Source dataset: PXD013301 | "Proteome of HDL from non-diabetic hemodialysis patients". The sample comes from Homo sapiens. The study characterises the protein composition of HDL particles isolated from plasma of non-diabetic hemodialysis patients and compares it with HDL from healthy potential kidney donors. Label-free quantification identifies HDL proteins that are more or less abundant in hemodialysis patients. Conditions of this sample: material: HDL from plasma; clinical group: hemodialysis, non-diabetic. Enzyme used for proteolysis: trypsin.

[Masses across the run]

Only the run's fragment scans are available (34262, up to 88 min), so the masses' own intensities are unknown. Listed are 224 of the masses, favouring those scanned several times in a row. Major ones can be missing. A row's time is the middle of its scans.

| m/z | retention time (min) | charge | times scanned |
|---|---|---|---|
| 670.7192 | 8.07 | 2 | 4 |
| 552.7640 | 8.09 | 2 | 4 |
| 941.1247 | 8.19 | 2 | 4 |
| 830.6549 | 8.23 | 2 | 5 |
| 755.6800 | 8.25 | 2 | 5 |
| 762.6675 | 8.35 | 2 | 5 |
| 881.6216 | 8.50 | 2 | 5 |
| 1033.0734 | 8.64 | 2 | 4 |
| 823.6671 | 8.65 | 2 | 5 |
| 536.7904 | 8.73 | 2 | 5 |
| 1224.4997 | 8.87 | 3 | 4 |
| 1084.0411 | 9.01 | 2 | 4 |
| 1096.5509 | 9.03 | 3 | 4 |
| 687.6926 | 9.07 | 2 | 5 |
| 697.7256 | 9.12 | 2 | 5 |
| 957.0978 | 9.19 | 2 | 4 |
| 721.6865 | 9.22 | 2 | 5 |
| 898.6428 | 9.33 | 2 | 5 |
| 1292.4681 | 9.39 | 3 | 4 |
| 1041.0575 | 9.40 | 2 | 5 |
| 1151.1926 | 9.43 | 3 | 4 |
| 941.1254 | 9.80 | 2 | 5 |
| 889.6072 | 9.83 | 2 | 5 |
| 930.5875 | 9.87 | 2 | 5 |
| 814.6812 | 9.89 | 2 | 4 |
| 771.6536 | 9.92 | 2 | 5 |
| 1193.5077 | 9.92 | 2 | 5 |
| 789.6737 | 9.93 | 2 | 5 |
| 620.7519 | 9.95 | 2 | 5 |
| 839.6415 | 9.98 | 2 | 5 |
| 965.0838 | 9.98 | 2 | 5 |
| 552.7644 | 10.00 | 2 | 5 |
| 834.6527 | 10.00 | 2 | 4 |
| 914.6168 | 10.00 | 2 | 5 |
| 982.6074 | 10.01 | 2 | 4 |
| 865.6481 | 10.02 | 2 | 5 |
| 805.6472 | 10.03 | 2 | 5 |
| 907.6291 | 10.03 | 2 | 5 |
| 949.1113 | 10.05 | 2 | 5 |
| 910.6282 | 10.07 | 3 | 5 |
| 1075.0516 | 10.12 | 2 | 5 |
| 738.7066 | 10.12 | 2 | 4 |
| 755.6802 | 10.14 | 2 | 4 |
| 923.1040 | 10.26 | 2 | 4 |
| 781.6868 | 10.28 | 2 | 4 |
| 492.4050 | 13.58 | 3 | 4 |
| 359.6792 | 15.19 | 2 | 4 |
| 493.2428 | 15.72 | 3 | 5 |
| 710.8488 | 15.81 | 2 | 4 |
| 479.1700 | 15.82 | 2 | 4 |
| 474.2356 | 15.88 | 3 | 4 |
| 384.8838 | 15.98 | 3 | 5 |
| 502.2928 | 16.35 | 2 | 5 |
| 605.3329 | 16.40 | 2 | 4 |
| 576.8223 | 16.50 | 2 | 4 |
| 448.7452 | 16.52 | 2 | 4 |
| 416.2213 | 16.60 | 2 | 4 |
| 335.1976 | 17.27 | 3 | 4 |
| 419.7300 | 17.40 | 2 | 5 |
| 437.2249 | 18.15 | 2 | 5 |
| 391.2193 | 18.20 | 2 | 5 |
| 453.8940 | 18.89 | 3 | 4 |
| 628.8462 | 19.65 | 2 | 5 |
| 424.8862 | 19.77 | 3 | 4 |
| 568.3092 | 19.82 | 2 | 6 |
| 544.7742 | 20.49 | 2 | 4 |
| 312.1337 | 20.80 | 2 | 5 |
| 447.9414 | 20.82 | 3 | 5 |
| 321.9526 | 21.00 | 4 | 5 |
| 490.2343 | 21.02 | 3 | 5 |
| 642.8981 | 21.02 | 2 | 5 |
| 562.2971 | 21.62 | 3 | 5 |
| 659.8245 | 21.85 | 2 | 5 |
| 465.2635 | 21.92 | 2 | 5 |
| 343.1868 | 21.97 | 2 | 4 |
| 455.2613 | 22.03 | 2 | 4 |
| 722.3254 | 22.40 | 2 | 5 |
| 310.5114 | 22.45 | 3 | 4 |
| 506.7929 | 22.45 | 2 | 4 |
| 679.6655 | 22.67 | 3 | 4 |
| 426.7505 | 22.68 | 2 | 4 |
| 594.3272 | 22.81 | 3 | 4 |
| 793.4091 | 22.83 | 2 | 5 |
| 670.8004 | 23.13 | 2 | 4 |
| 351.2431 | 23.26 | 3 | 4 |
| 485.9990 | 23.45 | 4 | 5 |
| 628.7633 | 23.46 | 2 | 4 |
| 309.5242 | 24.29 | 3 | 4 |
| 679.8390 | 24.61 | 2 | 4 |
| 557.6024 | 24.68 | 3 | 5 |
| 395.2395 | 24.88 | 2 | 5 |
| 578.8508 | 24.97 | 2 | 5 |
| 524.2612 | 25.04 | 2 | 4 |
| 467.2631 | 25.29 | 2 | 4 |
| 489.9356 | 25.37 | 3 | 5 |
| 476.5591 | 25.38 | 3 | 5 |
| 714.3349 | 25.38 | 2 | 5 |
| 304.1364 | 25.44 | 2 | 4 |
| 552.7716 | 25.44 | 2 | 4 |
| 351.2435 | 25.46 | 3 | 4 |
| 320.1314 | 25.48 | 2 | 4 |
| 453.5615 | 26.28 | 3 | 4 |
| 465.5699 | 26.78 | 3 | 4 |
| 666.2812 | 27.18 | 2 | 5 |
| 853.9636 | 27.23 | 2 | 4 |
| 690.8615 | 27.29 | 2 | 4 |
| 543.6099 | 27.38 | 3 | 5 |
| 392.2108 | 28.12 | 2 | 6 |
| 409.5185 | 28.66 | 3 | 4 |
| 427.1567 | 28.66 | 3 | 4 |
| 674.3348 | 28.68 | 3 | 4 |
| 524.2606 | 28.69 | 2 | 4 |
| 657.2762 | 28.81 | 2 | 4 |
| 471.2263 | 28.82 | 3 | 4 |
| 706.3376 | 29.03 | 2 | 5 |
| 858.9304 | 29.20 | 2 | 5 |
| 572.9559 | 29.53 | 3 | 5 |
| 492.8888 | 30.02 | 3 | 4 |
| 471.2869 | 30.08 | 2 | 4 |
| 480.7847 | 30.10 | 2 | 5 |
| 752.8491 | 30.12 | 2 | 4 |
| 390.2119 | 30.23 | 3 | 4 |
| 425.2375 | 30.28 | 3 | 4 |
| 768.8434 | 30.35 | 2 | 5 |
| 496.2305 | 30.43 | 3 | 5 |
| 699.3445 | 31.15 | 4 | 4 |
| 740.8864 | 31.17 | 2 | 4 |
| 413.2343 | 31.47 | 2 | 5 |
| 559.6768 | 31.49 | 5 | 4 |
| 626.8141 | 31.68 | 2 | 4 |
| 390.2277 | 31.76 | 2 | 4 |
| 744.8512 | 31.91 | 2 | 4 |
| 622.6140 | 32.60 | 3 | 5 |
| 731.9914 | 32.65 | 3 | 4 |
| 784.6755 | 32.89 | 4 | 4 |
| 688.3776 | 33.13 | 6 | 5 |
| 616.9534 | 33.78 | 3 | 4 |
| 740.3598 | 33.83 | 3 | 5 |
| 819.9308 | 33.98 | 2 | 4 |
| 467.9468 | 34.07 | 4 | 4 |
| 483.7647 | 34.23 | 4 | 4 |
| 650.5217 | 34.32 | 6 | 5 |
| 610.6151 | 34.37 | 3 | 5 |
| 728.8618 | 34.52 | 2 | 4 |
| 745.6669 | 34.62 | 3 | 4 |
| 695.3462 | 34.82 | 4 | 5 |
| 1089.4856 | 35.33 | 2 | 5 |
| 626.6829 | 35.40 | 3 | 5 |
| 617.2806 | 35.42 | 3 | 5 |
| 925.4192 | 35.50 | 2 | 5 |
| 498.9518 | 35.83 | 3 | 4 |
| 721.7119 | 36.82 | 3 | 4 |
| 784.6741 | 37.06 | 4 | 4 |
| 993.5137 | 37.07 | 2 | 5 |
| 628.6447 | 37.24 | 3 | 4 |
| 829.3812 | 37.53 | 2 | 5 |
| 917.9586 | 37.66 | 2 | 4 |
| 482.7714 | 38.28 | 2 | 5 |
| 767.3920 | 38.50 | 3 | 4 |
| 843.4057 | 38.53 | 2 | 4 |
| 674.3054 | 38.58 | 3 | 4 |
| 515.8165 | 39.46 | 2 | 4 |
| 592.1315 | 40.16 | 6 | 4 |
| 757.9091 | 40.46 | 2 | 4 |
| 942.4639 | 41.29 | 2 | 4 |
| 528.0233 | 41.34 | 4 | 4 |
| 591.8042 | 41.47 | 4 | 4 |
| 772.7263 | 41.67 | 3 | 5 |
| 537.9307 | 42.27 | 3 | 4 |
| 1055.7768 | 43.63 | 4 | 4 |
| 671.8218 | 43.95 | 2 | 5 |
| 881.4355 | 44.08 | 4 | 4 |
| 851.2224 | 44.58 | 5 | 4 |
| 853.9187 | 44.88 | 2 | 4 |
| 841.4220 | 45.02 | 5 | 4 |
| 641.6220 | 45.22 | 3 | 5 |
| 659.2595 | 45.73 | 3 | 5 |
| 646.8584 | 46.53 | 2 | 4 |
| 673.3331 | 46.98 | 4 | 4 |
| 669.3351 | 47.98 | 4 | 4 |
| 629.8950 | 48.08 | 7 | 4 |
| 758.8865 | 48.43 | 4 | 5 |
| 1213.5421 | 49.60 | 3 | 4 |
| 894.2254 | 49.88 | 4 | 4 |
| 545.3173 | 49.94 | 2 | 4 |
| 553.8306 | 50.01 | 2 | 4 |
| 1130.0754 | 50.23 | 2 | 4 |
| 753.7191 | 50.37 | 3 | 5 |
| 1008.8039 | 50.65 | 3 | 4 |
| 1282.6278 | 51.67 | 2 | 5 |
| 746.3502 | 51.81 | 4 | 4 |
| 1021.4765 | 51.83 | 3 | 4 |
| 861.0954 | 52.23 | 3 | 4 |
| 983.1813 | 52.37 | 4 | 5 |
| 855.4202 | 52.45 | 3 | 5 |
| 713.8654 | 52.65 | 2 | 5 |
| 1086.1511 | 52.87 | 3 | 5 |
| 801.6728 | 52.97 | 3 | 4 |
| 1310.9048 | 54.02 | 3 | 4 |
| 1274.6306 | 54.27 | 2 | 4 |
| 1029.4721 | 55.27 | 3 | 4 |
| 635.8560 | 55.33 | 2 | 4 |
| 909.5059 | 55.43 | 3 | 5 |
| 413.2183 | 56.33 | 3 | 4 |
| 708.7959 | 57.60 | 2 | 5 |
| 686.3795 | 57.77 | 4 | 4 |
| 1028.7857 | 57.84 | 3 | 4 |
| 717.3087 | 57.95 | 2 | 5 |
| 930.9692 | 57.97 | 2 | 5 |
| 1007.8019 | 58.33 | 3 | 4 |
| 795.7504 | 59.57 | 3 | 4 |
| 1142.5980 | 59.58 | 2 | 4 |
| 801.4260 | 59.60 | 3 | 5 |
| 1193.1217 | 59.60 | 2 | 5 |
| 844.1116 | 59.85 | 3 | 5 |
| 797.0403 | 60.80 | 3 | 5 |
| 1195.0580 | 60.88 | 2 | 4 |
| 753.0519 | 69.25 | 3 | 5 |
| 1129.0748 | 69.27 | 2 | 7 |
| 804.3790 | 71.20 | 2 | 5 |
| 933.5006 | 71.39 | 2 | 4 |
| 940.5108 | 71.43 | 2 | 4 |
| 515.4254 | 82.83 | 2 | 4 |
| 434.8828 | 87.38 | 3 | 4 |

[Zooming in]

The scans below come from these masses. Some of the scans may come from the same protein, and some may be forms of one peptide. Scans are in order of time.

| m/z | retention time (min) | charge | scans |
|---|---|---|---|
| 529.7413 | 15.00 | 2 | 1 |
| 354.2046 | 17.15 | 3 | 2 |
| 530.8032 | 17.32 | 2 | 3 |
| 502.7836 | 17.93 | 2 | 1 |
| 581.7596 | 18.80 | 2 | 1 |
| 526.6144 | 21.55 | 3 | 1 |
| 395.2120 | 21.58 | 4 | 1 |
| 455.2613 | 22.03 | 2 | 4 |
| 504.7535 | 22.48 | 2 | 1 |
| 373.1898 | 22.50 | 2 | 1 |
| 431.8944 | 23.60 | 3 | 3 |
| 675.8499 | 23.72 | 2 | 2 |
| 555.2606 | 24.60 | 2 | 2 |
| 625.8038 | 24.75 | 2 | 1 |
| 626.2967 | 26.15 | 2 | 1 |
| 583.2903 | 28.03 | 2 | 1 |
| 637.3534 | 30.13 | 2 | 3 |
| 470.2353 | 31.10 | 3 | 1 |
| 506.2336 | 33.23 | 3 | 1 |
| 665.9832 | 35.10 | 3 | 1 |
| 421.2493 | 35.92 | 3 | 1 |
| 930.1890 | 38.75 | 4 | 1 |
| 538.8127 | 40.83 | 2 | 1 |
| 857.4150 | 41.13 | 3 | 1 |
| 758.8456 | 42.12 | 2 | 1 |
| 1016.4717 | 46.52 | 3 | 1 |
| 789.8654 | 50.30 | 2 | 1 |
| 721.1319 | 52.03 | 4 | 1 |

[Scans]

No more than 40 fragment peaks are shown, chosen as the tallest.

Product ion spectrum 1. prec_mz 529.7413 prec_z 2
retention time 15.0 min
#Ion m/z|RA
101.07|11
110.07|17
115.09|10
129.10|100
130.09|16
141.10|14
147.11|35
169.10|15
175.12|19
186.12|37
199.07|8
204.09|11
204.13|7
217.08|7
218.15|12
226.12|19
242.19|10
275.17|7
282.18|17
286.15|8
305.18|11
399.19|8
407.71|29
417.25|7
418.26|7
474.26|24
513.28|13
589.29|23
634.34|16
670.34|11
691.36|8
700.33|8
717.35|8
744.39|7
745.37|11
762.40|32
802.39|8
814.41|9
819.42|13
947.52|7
Matched peaks:
m/z 129.10: y1-H2O
m/z 147.11: y1
m/z 407.71: y8^2
m/z 589.29: y6
m/z 130.09: y1-NH3
m/z 101.07: immonium Q
m/z 814.41: y8
m/z 717.35: y7
m/z 399.19: y8-NH3^2
m/z 700.33: y7-NH3
m/z 417.25: y4
m/z 275.17: y2
m/z 217.08: a2
Assignment: EDPQGDAAQK
Certainty: firm
Source protein: Alpha-1-antitrypsin (SERPINA1, P01009)

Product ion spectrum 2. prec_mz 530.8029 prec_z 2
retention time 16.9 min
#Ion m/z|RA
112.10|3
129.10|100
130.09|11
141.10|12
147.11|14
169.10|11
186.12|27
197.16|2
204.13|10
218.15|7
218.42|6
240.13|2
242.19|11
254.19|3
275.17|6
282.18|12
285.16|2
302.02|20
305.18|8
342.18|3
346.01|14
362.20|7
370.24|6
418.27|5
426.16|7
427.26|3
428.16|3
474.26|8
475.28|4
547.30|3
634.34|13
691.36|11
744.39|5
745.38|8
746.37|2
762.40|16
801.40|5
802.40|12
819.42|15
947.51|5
Matched peaks:
m/z 129.10: y1-H2O
m/z 762.40: y7
m/z 147.11: y1
m/z 634.34: y6
m/z 282.18: b2-NH3
m/z 130.09: y1-NH3
m/z 745.38: y7-NH3
m/z 474.26: y8^2
m/z 305.18: y3
m/z 218.15: y2
m/z 744.39: y7-H2O
m/z 947.51: y8
m/z 418.27: y4
m/z 427.26: b3
m/z 547.30: y5
Assignment: IK[Carbamidomethyl]QSELSAK
Certainty: tentative
Other candidates: IKQSE[Carbamidomethyl]LSAK, speculative
Too few site-determining ions to place the modification firmly.
Source protein: Apolipoprotein C-I (APOC1, P02654), if the peptide is right

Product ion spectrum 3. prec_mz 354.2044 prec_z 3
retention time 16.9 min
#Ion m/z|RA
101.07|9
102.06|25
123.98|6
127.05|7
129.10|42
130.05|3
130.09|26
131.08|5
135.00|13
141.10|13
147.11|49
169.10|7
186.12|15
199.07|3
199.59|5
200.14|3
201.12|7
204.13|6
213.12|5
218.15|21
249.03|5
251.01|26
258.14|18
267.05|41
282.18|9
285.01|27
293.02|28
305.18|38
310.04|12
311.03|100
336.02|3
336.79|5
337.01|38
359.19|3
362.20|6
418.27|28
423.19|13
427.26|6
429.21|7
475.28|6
Matched peaks:
m/z 147.11: y1
m/z 129.10: y1-H2O
m/z 305.18: y3
m/z 418.27: y4
m/z 130.09: y1-NH3
m/z 102.06: immonium E
m/z 218.15: y2
m/z 141.10: b2-H2O^2
m/z 101.07: immonium Q
m/z 282.18: b2-NH3
m/z 201.12: y2-NH3
m/z 427.26: b3
m/z 200.14: y2-H2O
Assignment: [Carbamidomethyl]-IKQSELSAK
Certainty: tentative
Other candidates: IK[Carbamidomethyl]QSELSAK, speculative
Too few site-determining ions to place the modification firmly.
Source protein: Apolipoprotein C-I (APOC1, P02654), if the peptide is right

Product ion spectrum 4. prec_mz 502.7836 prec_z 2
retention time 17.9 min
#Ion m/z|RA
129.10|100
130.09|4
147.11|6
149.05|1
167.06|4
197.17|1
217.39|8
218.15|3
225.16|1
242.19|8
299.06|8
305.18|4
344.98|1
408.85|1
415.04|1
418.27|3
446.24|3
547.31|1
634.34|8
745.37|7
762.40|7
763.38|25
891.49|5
Matched peaks:
m/z 129.10: y1-H2O
m/z 763.38: y7
m/z 242.19: b2
m/z 634.34: y6
m/z 745.37: y7-H2O
m/z 147.11: y1
m/z 305.18: y3
m/z 130.09: y1-NH3
m/z 218.15: y2
m/z 446.24: y8^2
m/z 418.27: y4
m/z 547.31: y5
m/z 225.16: b2-NH3
Assignment: IKQ[Deamidated]SELSAK
Certainty: firm
Source protein: Apolipoprotein C-I (APOC1, P02654)

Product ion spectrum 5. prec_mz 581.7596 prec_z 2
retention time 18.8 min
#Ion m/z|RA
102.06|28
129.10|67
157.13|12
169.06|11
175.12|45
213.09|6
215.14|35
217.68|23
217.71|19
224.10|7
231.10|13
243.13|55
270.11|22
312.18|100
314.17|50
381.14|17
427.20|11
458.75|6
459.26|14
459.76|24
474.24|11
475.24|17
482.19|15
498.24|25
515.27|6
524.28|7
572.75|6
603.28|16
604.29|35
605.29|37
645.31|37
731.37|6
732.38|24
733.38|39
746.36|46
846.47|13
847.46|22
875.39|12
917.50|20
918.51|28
Matched peaks:
m/z 312.18: y2
m/z 746.36: y6
m/z 175.12: y1
m/z 645.31: y5
m/z 102.06: a1
m/z 498.24: y4
m/z 270.11: b3-H2O
m/z 875.39: y7
m/z 169.06: b2-H2O
m/z 427.20: y3
m/z 572.75: p-H2O^2
Assignment: EGTETFADHR
Certainty: firm
Source protein: Talin-1 (TLN1, Q9Y490)

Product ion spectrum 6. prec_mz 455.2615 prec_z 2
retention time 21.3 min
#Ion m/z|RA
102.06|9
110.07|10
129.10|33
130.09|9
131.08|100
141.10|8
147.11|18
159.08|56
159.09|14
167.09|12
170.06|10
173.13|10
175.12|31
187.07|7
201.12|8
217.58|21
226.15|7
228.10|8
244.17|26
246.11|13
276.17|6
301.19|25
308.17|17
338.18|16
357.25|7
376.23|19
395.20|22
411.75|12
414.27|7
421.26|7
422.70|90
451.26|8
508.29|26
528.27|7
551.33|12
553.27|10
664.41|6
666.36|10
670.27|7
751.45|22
Matched peaks:
m/z 131.08: a2
m/z 159.08: b2
m/z 129.10: y1-H2O
m/z 244.17: y2
m/z 508.29: internal SLH[Carbamidomethyl]L
m/z 395.20: internal SLH[Carbamidomethyl]
m/z 751.45: y6
m/z 376.23: y6^2
m/z 147.11: y1
m/z 308.17: internal LH[Carbamidomethyl]
m/z 246.11: b3
m/z 551.33: y4
m/z 411.75: y7^2
m/z 553.27: b5
m/z 173.13: internal SL-CO
m/z 110.07: immonium H
m/z 666.36: b6
m/z 130.09: y1-NH3
m/z 228.10: b3-H2O
m/z 201.12: internal SL
m/z 421.26: internal LH[Carbamidomethyl]L
m/z 357.25: y3
m/z 226.15: y2-H2O
m/z 664.41: y5
m/z 276.17: y4^2
Assignment: SASLH[Carbamidomethyl]LPK
Certainty: good
Source protein: Alpha-1-antitrypsin (SERPINA1, P01009)

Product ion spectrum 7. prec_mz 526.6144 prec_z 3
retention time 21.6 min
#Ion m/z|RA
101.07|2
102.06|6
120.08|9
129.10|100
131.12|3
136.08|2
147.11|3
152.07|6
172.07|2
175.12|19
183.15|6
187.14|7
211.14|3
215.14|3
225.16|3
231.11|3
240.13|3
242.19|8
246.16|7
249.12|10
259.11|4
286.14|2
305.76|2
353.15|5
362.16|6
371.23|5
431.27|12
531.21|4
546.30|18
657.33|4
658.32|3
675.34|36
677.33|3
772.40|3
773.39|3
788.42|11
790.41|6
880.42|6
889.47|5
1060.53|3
Matched peaks:
m/z 675.34: y5
m/z 175.12: y1
m/z 546.30: y4
m/z 431.27: y3
m/z 788.42: y6
m/z 120.08: immonium F
m/z 242.19: b2
m/z 187.14: internal TL-CO
m/z 246.16: y2
m/z 102.06: immonium E
m/z 790.41: b7
m/z 371.23: b3
m/z 889.47: y7
m/z 657.33: y5-H2O
m/z 772.40: b7-H2O
m/z 1060.53: y9
m/z 773.39: b7-NH3
m/z 225.16: b2-NH3
m/z 215.14: internal TL
m/z 172.07: internal GN
Assignment: LKEFGNTLEDK[Carbamidomethyl]AR
Certainty: fair
Source protein: Apolipoprotein C-I (APOC1, P02654), if the peptide is right

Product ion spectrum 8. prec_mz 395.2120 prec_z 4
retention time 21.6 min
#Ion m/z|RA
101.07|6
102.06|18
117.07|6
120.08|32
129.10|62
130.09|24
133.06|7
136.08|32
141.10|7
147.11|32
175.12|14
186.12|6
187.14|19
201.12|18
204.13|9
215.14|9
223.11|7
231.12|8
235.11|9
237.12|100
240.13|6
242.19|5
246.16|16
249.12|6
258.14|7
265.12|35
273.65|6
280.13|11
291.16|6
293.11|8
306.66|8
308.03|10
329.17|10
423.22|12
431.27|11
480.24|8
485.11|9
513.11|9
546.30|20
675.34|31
Matched peaks:
m/z 120.08: immonium F
m/z 675.34: y5
m/z 546.30: y4
m/z 102.06: immonium E
m/z 246.16: y2
m/z 175.12: y1
m/z 431.27: y3
m/z 329.17: y5-H2O^2
m/z 273.65: y4^2
m/z 242.19: b2
Assignment: LKEFGNTLEDK[Carbamidomethyl]AR
Certainty: fair
Source protein: Apolipoprotein C-I (APOC1, P02654), if the peptide is right

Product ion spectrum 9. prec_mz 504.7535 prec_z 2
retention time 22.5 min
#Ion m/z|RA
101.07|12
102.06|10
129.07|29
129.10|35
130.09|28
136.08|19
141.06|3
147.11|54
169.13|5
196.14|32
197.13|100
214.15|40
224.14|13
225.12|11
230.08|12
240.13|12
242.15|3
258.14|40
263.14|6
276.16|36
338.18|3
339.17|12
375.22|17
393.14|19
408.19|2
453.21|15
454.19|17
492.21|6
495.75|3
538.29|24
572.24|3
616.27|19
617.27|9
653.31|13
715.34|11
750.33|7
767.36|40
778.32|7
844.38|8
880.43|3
Matched peaks:
m/z 147.11: y1
m/z 258.14: y2-H2O
m/z 767.36: y6
m/z 214.15: a2
m/z 276.16: y2
m/z 129.10: y1-H2O
m/z 130.09: y1-NH3
m/z 538.29: y4
m/z 136.08: immonium Y
m/z 393.14: internal NDY
m/z 616.27: b5-H2O
m/z 375.22: y3
m/z 454.19: b4-NH3
m/z 453.21: b4-H2O
m/z 653.31: y5
m/z 224.14: b2-H2O
m/z 230.08: internal ND
m/z 339.17: b3-NH3
m/z 101.07: a1
m/z 225.12: b2-NH3
m/z 715.34: b6-H2O
m/z 102.06: immonium E
m/z 844.38: b7-H2O
m/z 750.33: y6-NH3
m/z 492.21: internal NDYV
m/z 263.14: internal YV
m/z 495.75: p-H2O^2
m/z 242.15: b2
m/z 338.18: b3-H2O
Assignment: QINDYVEK
Certainty: firm
Source protein: Alpha-1-antitrypsin (SERPINA1, P01009)

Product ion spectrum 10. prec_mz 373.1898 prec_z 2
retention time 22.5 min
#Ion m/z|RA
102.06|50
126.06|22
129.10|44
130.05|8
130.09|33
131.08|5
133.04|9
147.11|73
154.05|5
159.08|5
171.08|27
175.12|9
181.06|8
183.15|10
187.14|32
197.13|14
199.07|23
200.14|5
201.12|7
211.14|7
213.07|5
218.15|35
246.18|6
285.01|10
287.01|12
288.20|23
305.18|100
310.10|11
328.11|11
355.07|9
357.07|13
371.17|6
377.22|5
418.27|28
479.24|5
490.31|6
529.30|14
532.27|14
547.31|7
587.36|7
Relative to scan 4, this peptide measures about 259.19 Da lighter. The peaks in common include that scan's y1, y2, y3, y4 and y5.
Matched peaks:
m/z 305.18: y3
m/z 147.11: y1
m/z 102.06: immonium E
m/z 129.10: y1-H2O
m/z 218.15: y2
m/z 130.09: y1-NH3
m/z 418.27: y4
m/z 171.08: a2
m/z 199.07: b2
m/z 529.30: y5-H2O
m/z 328.11: b3
m/z 310.10: b3-H2O
m/z 181.06: b2-H2O
m/z 547.31: y5
m/z 201.12: y2-NH3
m/z 200.14: y2-H2O
m/z 131.08: internal SA-CO
m/z 159.08: internal SA
Assignment: [Gln->pyro-Glu]-QSELSAK
Certainty: firm
Source protein: Apolipoprotein C-I (APOC1, P02654)

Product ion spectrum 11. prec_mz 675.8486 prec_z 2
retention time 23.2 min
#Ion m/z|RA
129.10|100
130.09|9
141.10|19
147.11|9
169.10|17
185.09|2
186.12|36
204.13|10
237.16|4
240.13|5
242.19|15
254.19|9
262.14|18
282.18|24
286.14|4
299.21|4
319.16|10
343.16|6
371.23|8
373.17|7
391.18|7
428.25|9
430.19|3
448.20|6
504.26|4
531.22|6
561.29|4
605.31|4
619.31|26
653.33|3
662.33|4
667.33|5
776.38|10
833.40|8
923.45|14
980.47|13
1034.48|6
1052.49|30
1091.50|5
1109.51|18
Matched peaks:
m/z 129.10: y1-H2O
m/z 619.31: y10^2
m/z 262.14: y2
m/z 1109.51: y9
m/z 242.19: b2
m/z 980.47: y8
m/z 776.38: y6
m/z 147.11: y1
m/z 130.09: y1-NH3
m/z 371.23: b3
m/z 833.40: y7
m/z 448.20: y3
m/z 1091.50: y9-H2O
m/z 667.33: p-NH3^2
m/z 561.29: y4
m/z 662.33: y5
m/z 430.19: y3-H2O
Assignment: LKEFGNTLE[Carbamidomethyl]DK
Certainty: speculative
Other candidates: LK[Carbamidomethyl]EFGNTLEDK, speculative; LKEFGNTLED[Carbamidomethyl]K, speculative
Too few site-determining ions to place the modification firmly.
Source protein: Apolipoprotein C-I (APOC1, P02654), if the peptide is right

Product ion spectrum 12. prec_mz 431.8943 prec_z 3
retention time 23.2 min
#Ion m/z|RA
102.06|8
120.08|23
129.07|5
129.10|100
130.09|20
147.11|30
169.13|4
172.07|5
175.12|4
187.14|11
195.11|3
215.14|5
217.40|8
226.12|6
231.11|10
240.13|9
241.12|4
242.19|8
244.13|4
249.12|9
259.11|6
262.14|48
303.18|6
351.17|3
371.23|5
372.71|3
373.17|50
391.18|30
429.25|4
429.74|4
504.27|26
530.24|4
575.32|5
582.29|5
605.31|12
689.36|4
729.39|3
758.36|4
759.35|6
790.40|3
Matched peaks:
m/z 129.10: y1-H2O
m/z 373.17: y3-H2O
m/z 262.14: y2
m/z 391.18: y3
m/z 147.11: y1
m/z 504.27: y4
m/z 120.08: immonium F
m/z 130.09: y1-NH3
m/z 605.31: y5
m/z 187.14: internal TL-CO
m/z 242.19: b2
m/z 102.06: immonium E
m/z 759.35: y7-NH3
m/z 582.29: y10-NH3^2
m/z 371.23: b3
m/z 215.14: internal TL
m/z 172.07: internal GN
m/z 575.32: b5
m/z 244.13: y2-H2O
m/z 758.36: y7-H2O
m/z 689.36: b6
m/z 790.40: b7
Assignment: LKEFGNTLEDK
Certainty: firm
Source protein: Apolipoprotein C-I (APOC1, P02654)

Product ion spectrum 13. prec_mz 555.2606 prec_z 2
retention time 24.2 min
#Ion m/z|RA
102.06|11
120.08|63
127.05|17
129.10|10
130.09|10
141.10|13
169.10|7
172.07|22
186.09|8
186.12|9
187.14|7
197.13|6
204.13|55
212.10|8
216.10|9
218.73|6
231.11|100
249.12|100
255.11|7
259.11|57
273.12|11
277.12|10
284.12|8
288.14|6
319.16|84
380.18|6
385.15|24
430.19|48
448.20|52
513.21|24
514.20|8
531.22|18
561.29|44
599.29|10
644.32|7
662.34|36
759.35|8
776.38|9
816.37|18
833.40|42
Matched peaks:
m/z 249.12: a2
m/z 319.16: y2
m/z 120.08: immonium F
m/z 259.11: b2-H2O
m/z 204.13: y1
m/z 448.20: y3
m/z 430.19: y3-H2O
m/z 561.29: y4
m/z 833.40: y7
m/z 662.34: y5
m/z 172.07: internal GN
m/z 816.37: y7-NH3
m/z 531.22: b5-H2O
m/z 102.06: a1
m/z 273.12: internal GNT
m/z 277.12: b2
m/z 776.38: y6
m/z 216.10: internal NT
m/z 186.12: y1-H2O
m/z 759.35: y6-NH3
m/z 644.32: y5-H2O
m/z 255.11: internal GNT-H2O
m/z 380.18: y6-NH3^2
Assignment: EFGNTLEDK[Carbamidomethyl]
Certainty: tentative
Other candidates: EFGNTLED[Carbamidomethyl]K, speculative
Too few site-determining ions to place the modification firmly.
Source protein: Apolipoprotein C-I (APOC1, P02654), if the peptide is right

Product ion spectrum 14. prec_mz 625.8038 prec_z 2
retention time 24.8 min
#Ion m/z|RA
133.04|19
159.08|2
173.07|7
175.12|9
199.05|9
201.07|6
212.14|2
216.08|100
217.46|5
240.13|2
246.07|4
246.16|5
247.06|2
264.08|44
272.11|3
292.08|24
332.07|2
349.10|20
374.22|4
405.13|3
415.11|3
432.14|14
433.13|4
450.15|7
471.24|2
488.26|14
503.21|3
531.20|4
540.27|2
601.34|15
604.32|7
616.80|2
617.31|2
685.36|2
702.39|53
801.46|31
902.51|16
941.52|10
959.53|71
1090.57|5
Matched peaks:
m/z 959.53: y9
m/z 702.39: y6
m/z 264.08: a2
m/z 801.46: y7
m/z 292.08: b2
m/z 349.10: b3
m/z 133.04: a1
m/z 902.51: y8
m/z 601.34: y5
m/z 488.26: y4
m/z 432.14: b4-H2O
m/z 941.52: y9-H2O
m/z 175.12: y1
m/z 450.15: b4
m/z 1090.57: y10
m/z 246.16: y2
m/z 374.22: y3
m/z 531.20: b5-H2O
m/z 616.80: p-H2O^2
m/z 685.36: y6-NH3
m/z 159.08: internal GT
Assignment: C[Carbamidomethyl]MGTVTLNQAR
Certainty: firm
Source protein: Cathelicidin antimicrobial peptide (CAMP, P49913)

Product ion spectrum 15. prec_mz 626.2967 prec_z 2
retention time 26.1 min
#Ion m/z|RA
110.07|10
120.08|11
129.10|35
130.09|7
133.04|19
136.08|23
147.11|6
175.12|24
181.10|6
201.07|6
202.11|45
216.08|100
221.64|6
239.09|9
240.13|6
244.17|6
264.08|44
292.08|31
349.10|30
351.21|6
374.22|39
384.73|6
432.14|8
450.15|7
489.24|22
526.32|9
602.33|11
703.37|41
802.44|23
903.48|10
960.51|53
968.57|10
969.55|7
Compared with scan 14, the neutral mass is about 0.99 Da heavier. The peaks in common include that scan's b2, b3, b4, y1 and y3. Moved by the same mass: that scan's y4 to 489.24, y5 to 602.33, y6 to 703.37, y7 to 802.44, y8 to 903.48.
Matched peaks:
m/z 960.51: y9
m/z 264.08: a2
m/z 703.37: y6
m/z 374.22: y3
m/z 292.08: b2
m/z 349.10: b3
m/z 175.12: y1
m/z 802.44: y7
m/z 489.24: y4
m/z 133.04: a1
m/z 602.33: y5
m/z 903.48: y8
m/z 432.14: b4-H2O
m/z 450.15: b4
Assignment: C[Carbamidomethyl]MGTVTLN[Deamidated]QAR
Certainty: good
Source protein: Cathelicidin antimicrobial peptide (CAMP, P49913)

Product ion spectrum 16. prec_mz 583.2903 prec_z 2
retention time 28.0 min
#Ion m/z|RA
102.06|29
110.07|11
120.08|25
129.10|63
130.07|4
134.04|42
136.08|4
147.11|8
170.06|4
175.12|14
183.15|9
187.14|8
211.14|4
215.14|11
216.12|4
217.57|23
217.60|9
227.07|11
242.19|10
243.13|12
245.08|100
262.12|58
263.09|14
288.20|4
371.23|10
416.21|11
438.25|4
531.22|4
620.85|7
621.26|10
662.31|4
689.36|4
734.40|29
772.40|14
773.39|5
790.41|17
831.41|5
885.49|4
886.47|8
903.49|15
Relative to scan 12, the neutral mass is about 128.10 Da lighter. Shared peaks include that scan's b2, b3, b6 and b7. Shifted by that mass: that scan's y2 to 134.04 (y1 here), y3 to 263.09 (y2 here).
Matched peaks:
m/z 245.08: y2-H2O
m/z 134.04: y1
m/z 102.06: immonium E
m/z 120.08: immonium F
m/z 790.41: b7
m/z 903.49: b8
m/z 772.40: b7-H2O
m/z 263.09: y2
m/z 243.13: internal LE
m/z 215.14: internal TL
m/z 242.19: b2
m/z 371.23: b3
m/z 187.14: internal TL-CO
m/z 773.39: b7-NH3
m/z 885.49: b8-H2O
m/z 689.36: b6
Assignment: LKEFGNTLED
Certainty: firm
Source protein: Apolipoprotein C-I (APOC1, P02654)

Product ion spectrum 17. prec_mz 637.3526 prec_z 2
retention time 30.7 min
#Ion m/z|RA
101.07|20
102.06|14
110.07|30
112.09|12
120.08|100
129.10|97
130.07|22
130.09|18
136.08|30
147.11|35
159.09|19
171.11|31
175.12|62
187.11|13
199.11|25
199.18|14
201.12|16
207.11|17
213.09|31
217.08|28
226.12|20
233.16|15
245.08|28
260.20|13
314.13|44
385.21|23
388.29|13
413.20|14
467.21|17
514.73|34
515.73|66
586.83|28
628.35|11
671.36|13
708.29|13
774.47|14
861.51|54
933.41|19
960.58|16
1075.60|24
Matched peaks:
m/z 129.10: y1-H2O
m/z 861.51: y8
m/z 314.13: b3
m/z 147.11: y1
m/z 171.11: a2
m/z 586.83: y11^2
m/z 199.11: b2
m/z 1075.60: y10
m/z 385.21: a4
m/z 130.09: y1-NH3
m/z 960.58: y9
m/z 413.20: b4
m/z 774.47: y7
m/z 388.29: y3
m/z 260.20: y2
m/z 628.35: p-H2O^2
Assignment: TPDVSSALDKLK
Certainty: firm
Source protein: Apolipoprotein C-I (APOC1, P02654)

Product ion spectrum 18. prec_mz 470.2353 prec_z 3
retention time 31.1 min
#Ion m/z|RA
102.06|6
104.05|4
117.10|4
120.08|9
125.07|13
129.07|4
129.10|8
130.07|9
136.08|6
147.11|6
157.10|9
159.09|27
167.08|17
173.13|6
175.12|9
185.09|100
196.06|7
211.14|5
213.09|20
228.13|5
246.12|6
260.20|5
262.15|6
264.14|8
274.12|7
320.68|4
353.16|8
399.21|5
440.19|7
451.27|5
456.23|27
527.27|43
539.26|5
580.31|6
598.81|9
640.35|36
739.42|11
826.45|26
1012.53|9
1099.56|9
Matched peaks:
m/z 185.09: a2
m/z 527.27: y5
m/z 640.35: y6
m/z 159.09: immonium W
m/z 456.23: y4
m/z 826.45: y8
m/z 213.09: b2
m/z 739.42: y7
m/z 1099.56: y10
m/z 175.12: y1
m/z 1012.53: y9
m/z 598.81: y11^2
m/z 353.16: internal AGHS
m/z 264.14: y5^2
m/z 274.12: internal SW
m/z 246.12: internal SW-CO
m/z 262.15: y2
m/z 399.21: y3
m/z 129.07: internal AG
m/z 320.68: y6^2
Assignment: DPPSWSVLAGHSR
Certainty: firm
Source protein: Talin-1 (TLN1, Q9Y490)

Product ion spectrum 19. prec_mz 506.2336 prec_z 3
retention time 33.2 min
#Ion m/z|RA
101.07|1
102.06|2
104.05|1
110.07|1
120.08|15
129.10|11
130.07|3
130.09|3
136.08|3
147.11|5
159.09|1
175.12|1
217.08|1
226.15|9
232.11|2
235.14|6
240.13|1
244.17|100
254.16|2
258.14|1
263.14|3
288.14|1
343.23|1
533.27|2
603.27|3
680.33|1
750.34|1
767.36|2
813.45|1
Matched peaks:
m/z 120.08: immonium F
m/z 129.10: y1-H2O
m/z 147.11: y1
m/z 603.27: b4
m/z 130.09: y1-NH3
m/z 102.06: immonium E
m/z 767.36: y6
m/z 533.27: y4-H2O
m/z 101.07: immonium Q
m/z 159.09: immonium W
m/z 258.14: y2-NH3
m/z 750.34: b5
m/z 104.05: immonium M
m/z 680.33: y5
Assignment: MREWFSET[Formyl]FQK
Certainty: fair
Source protein: Apolipoprotein C-I (APOC1, P02654), if the peptide is right

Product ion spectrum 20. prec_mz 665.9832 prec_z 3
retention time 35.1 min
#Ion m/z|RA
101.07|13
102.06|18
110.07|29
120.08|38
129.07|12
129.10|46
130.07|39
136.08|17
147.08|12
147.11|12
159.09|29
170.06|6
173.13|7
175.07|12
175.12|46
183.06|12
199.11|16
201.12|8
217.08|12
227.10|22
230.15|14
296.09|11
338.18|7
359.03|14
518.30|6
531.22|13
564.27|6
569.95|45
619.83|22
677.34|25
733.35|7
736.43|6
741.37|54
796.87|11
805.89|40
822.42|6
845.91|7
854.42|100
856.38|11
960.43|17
Matched peaks:
m/z 854.42: y14^2
m/z 741.37: y12^2
m/z 175.12: y1
m/z 569.95: y14^3
m/z 805.89: y13^2
m/z 120.08: immonium F
m/z 677.34: y11^2
m/z 227.10: internal PE
m/z 619.83: y10^2
m/z 102.06: immonium E
m/z 199.11: internal PE-CO
m/z 101.07: immonium Q
m/z 147.08: a2
m/z 175.07: b2
m/z 796.87: y13-H2O^2
m/z 845.91: y14-NH3^2
m/z 518.30: y4
Assignment: SSNPEQDVC[Carbamidomethyl]SAFRPFVR
Certainty: firm
Source protein: Serine protease inhibitor Kazal-type 5 (SPINK5, Q9NQ38)

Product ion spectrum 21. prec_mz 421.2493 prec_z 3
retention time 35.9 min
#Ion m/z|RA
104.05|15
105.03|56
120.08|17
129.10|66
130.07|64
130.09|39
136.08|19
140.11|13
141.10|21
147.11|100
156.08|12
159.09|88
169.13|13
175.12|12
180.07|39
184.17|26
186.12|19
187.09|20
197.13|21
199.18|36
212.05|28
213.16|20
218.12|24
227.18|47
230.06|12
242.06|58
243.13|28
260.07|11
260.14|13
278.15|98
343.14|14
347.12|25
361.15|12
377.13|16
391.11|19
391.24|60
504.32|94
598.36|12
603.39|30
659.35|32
Matched peaks:
m/z 147.11: y1
m/z 278.15: y2
m/z 504.32: y4
m/z 159.09: immonium W
m/z 129.10: y1-H2O
m/z 391.24: y3
m/z 227.18: internal LL
m/z 130.09: y1-NH3
m/z 199.18: internal LL-CO
m/z 659.35: b5
m/z 603.39: y5
m/z 141.10: b2-H2O^2
m/z 213.16: internal VL
m/z 186.12: b1
m/z 104.05: immonium M
m/z 343.14: internal SSW-H2O
m/z 260.14: y2-H2O
m/z 361.15: internal SSW
Assignment: [Carbamidomethyl]-KLSSWVLLMK
Certainty: fair
Other candidates: K[Carbamidomethyl]LSSWVLLMK, speculative
Too few site-determining ions to place the modification firmly.
Source protein: Alpha-1-antitrypsin (SERPINA1, P01009)

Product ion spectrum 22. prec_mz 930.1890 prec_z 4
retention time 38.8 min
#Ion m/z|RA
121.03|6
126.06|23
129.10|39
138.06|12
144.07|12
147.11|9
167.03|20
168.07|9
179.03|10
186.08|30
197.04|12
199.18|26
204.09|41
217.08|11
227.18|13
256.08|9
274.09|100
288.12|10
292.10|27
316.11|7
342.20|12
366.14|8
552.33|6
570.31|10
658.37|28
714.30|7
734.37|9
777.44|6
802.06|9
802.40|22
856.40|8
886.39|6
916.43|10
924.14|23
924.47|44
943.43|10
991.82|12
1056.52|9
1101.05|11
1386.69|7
Matched peaks: none
Assignment: none found

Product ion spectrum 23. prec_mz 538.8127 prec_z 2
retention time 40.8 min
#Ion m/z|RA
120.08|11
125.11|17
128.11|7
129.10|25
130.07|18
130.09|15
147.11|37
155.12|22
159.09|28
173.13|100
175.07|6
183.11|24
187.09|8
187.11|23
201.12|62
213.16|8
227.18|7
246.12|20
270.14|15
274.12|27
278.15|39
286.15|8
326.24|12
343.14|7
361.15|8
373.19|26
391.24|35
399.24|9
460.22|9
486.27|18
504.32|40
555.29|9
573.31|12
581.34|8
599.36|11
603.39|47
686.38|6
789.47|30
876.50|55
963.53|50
Matched peaks:
m/z 173.13: a2
m/z 201.12: b2
m/z 876.50: y7
m/z 963.53: y8
m/z 603.39: y5
m/z 504.32: y4
m/z 278.15: y2
m/z 147.11: y1
m/z 391.24: y3
m/z 789.47: y6
m/z 159.09: immonium W
m/z 274.12: internal SW
m/z 373.19: internal SWV
m/z 129.10: y1-H2O
m/z 183.11: b2-H2O
m/z 246.12: internal SW-CO
m/z 486.27: internal SWVL
m/z 130.09: y1-NH3
m/z 270.14: b3-H2O
m/z 326.24: internal VLL
m/z 573.31: b5
m/z 460.22: internal SSWV
m/z 399.24: internal WVL
m/z 555.29: b5-H2O
m/z 286.15: internal WV
m/z 213.16: internal VL
m/z 227.18: internal LL
m/z 175.07: internal SS
m/z 686.38: b6
Assignment: LSSWVLLMK
Certainty: firm
Source protein: Alpha-1-antitrypsin (SERPINA1, P01009)

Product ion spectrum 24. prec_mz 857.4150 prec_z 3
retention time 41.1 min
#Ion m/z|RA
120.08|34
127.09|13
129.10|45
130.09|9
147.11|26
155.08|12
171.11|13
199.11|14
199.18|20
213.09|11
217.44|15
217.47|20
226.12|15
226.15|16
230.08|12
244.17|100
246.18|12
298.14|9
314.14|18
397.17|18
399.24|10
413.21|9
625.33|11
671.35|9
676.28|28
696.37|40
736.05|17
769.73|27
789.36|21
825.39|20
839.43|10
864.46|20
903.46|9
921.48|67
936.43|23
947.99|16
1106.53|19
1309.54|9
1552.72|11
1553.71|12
Matched peaks:
m/z 244.17: y2
m/z 921.48: b9
m/z 129.10: y1-H2O
m/z 696.37: b6
m/z 120.08: immonium F
m/z 676.28: y6
m/z 147.11: y1
m/z 936.43: y8
m/z 789.36: y7
m/z 864.46: b8
m/z 825.39: y15^2
m/z 1106.53: y10
m/z 947.99: b18^2
m/z 226.15: y2-H2O
m/z 226.12: internal PAG
m/z 171.11: internal GL
m/z 127.09: internal GP-CO
m/z 155.08: internal GP
m/z 1552.72: y14
m/z 213.09: internal DP
m/z 625.33: b5
m/z 399.24: b3
m/z 298.14: internal PEA
m/z 130.09: y1-NH3
m/z 903.46: b9-H2O
Assignment: ERIPEAPAGPPSDFGLFLSDDDPK
Certainty: firm
Source protein: Talin-1 (TLN1, Q9Y490)

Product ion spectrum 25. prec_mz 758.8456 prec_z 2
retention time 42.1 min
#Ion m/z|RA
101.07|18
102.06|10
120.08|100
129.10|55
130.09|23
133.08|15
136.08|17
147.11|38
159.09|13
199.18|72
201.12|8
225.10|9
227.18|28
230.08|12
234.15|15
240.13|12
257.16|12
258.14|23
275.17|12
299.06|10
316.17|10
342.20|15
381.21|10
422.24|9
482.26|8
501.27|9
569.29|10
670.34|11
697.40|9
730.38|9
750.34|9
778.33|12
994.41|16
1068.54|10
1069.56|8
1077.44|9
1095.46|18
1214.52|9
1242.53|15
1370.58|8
Matched peaks:
m/z 120.08: immonium F
m/z 129.10: y1-H2O
m/z 147.11: y1
m/z 258.14: y2-NH3
m/z 130.09: y1-NH3
m/z 1095.46: b8
m/z 101.07: immonium Q
m/z 994.41: b7
m/z 1242.53: b9
m/z 159.09: immonium W
m/z 257.16: y2-H2O
m/z 275.17: y2
m/z 102.06: immonium E
m/z 1077.44: b8-H2O
m/z 1214.52: a9
m/z 750.34: b5
m/z 422.24: y3
m/z 1370.58: b10
Assignment: MREWFS[Formyl]ETFQK
Certainty: fair
Other candidates: [Formyl]-MREWFSETFQK, speculative
Too few site-determining ions to place the modification firmly.
Source protein: Apolipoprotein C-I (APOC1, P02654), if the peptide is right

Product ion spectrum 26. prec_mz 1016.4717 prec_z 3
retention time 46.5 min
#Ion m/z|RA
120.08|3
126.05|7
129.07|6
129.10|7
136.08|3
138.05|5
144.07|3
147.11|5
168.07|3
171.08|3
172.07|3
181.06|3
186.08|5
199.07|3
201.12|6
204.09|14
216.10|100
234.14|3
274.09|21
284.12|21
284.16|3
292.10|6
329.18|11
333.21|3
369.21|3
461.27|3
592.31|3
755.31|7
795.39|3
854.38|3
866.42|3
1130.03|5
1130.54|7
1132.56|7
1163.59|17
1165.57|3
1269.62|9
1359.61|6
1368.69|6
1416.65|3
Matched peaks:
m/z 216.10: b2
m/z 329.18: b3
m/z 1269.62: y11
m/z 129.10: y1-H2O
m/z 1132.56: y10
m/z 201.12: internal IS
m/z 1368.69: y12
m/z 1130.03: y20^2
m/z 147.11: y1
m/z 333.21: y3
m/z 592.31: y5
m/z 199.07: b2-NH3
m/z 461.27: y4
m/z 1416.65: y25^2
Assignment: TNISDEESEQ[Deamidated]ATEMLVHNAQNLMQSVK
Certainty: tentative
Other candidates: TNISDEESEQATEMLVHNAQNLMQSVK picked at isotope +1, speculative
The 1 Da shift has two readings: isotope or deamidation.
Source protein: Vinculin (VCL, P18206), if the peptide is right

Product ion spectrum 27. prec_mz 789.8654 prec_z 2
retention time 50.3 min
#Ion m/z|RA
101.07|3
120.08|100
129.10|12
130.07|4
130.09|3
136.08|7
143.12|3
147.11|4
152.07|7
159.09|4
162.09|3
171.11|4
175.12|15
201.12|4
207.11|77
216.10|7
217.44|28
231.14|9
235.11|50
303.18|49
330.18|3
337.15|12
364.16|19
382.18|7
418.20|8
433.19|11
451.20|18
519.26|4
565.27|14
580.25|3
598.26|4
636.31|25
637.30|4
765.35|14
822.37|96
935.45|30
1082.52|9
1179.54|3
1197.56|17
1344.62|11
Matched peaks: none
Assignment: unknown

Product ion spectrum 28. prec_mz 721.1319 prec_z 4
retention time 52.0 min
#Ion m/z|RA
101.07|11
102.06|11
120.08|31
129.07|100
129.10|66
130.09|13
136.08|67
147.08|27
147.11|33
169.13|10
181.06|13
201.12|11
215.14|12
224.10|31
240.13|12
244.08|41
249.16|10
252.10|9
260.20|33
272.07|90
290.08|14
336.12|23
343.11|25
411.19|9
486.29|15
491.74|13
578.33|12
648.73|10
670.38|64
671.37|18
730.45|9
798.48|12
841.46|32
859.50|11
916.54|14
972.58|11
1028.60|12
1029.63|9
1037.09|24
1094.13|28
Matched peaks:
m/z 272.07: b2-H2O
m/z 136.08: immonium Y
m/z 129.10: y1-H2O
m/z 670.38: y6
m/z 147.11: y1
m/z 260.20: y2
m/z 343.11: b3-H2O
m/z 1037.09: y18^2
m/z 336.12: internal N[Deamidated]GY
m/z 486.29: y4
m/z 290.08: b2
m/z 130.09: y1-NH3
m/z 215.14: internal LT
m/z 1028.60: y18-NH3^2
m/z 798.48: y7
m/z 859.50: y15^2
m/z 102.06: a1
m/z 101.07: immonium Q
m/z 972.58: y17^2
m/z 648.73: y17^3
m/z 411.19: internal PSPE
Assignment: EC[Carbamidomethyl]AN[Deamidated]GYLELLDHVLLTLQKPSPELK
Certainty: good
Source protein: Talin-1 (TLN1, Q9Y490)

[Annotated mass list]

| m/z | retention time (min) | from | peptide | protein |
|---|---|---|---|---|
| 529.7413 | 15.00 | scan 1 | EDPQGDAAQK | SERPINA1 |
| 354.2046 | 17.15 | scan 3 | [Carbamidomethyl]-IKQSELSAK (uncertain) | APOC1, if the peptide is right |
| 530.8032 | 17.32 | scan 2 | IK[Carbamidomethyl]QSELSAK (only a guess) | APOC1, if the peptide is right |
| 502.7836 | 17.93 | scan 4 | IKQ[Deamidated]SELSAK | APOC1 |
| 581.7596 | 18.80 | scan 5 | EGTETFADHR | TLN1 |
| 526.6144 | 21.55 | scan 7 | LKEFGNTLEDK[Carbamidomethyl]AR (uncertain) | APOC1, if the peptide is right |
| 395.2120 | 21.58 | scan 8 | LKEFGNTLEDK[Carbamidomethyl]AR (uncertain) | APOC1, if the peptide is right |
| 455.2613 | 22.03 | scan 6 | SASLH[Carbamidomethyl]LPK | SERPINA1 |
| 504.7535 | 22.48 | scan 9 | QINDYVEK | SERPINA1 |
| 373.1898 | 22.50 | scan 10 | [Gln->pyro-Glu]-QSELSAK | APOC1 |
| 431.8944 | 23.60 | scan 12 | LKEFGNTLEDK | APOC1 |
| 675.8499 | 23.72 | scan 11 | LKEFGNTLE[Carbamidomethyl]DK (only a guess) | APOC1, if the peptide is right |
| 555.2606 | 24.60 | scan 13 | EFGNTLEDK[Carbamidomethyl] (uncertain) | APOC1, if the peptide is right |
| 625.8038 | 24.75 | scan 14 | C[Carbamidomethyl]MGTVTLNQAR | CAMP |
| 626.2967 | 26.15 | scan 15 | C[Carbamidomethyl]MGTVTLN[Deamidated]QAR | CAMP |
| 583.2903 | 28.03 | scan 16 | LKEFGNTLED | APOC1 |
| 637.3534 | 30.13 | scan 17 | TPDVSSALDKLK | APOC1 |
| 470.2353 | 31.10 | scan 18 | DPPSWSVLAGHSR | TLN1 |
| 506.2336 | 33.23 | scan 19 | MREWFSET[Formyl]FQK (uncertain) | APOC1, if the peptide is right |
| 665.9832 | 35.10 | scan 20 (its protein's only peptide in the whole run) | SSNPEQDVC[Carbamidomethyl]SAFRPFVR | SPINK5 (rests on one peptide) |
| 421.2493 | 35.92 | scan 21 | [Carbamidomethyl]-KLSSWVLLMK (site uncertain) | SERPINA1 |
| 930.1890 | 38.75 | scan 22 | not assigned | - |
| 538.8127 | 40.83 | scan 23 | LSSWVLLMK | SERPINA1 |
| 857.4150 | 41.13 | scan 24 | ERIPEAPAGPPSDFGLFLSDDDPK | TLN1 |
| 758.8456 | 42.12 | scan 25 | MREWFS[Formyl]ETFQK (uncertain) | APOC1, if the peptide is right |
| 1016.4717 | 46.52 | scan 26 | TNISDEESEQ[Deamidated]ATEMLVHNAQNLMQSVK (uncertain) | VCL, if the peptide is right |
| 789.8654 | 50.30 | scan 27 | not assigned | - |
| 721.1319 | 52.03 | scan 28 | EC[Carbamidomethyl]AN[Deamidated]GYLELLDHVLLTLQKPSPELK | TLN1 |

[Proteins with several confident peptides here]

- Scans 1, 6, 9, 21 and 23: 5 peptides of Alpha-1-antitrypsin (SERPINA1, P01009). These scans cover residues 25-34, 180-187, 258-267 and 307-314 of its 418 residues.
- Scans 4, 10, 12, 16 and 17: 5 peptides of Apolipoprotein C-I (APOC1, P02654). These scans cover residues 27-47 and 55-63 of its 83 residues. Scans 2, 3, 7, 8, 11, 13, 19 and 25 may belong here too.
- Scans 5, 18, 24 and 28: 4 peptides of Talin-1 (TLN1, Q9Y490). These scans cover residues 34-57, 1626-1638, 2007-2016 and 2242-2266 of its 2541 residues.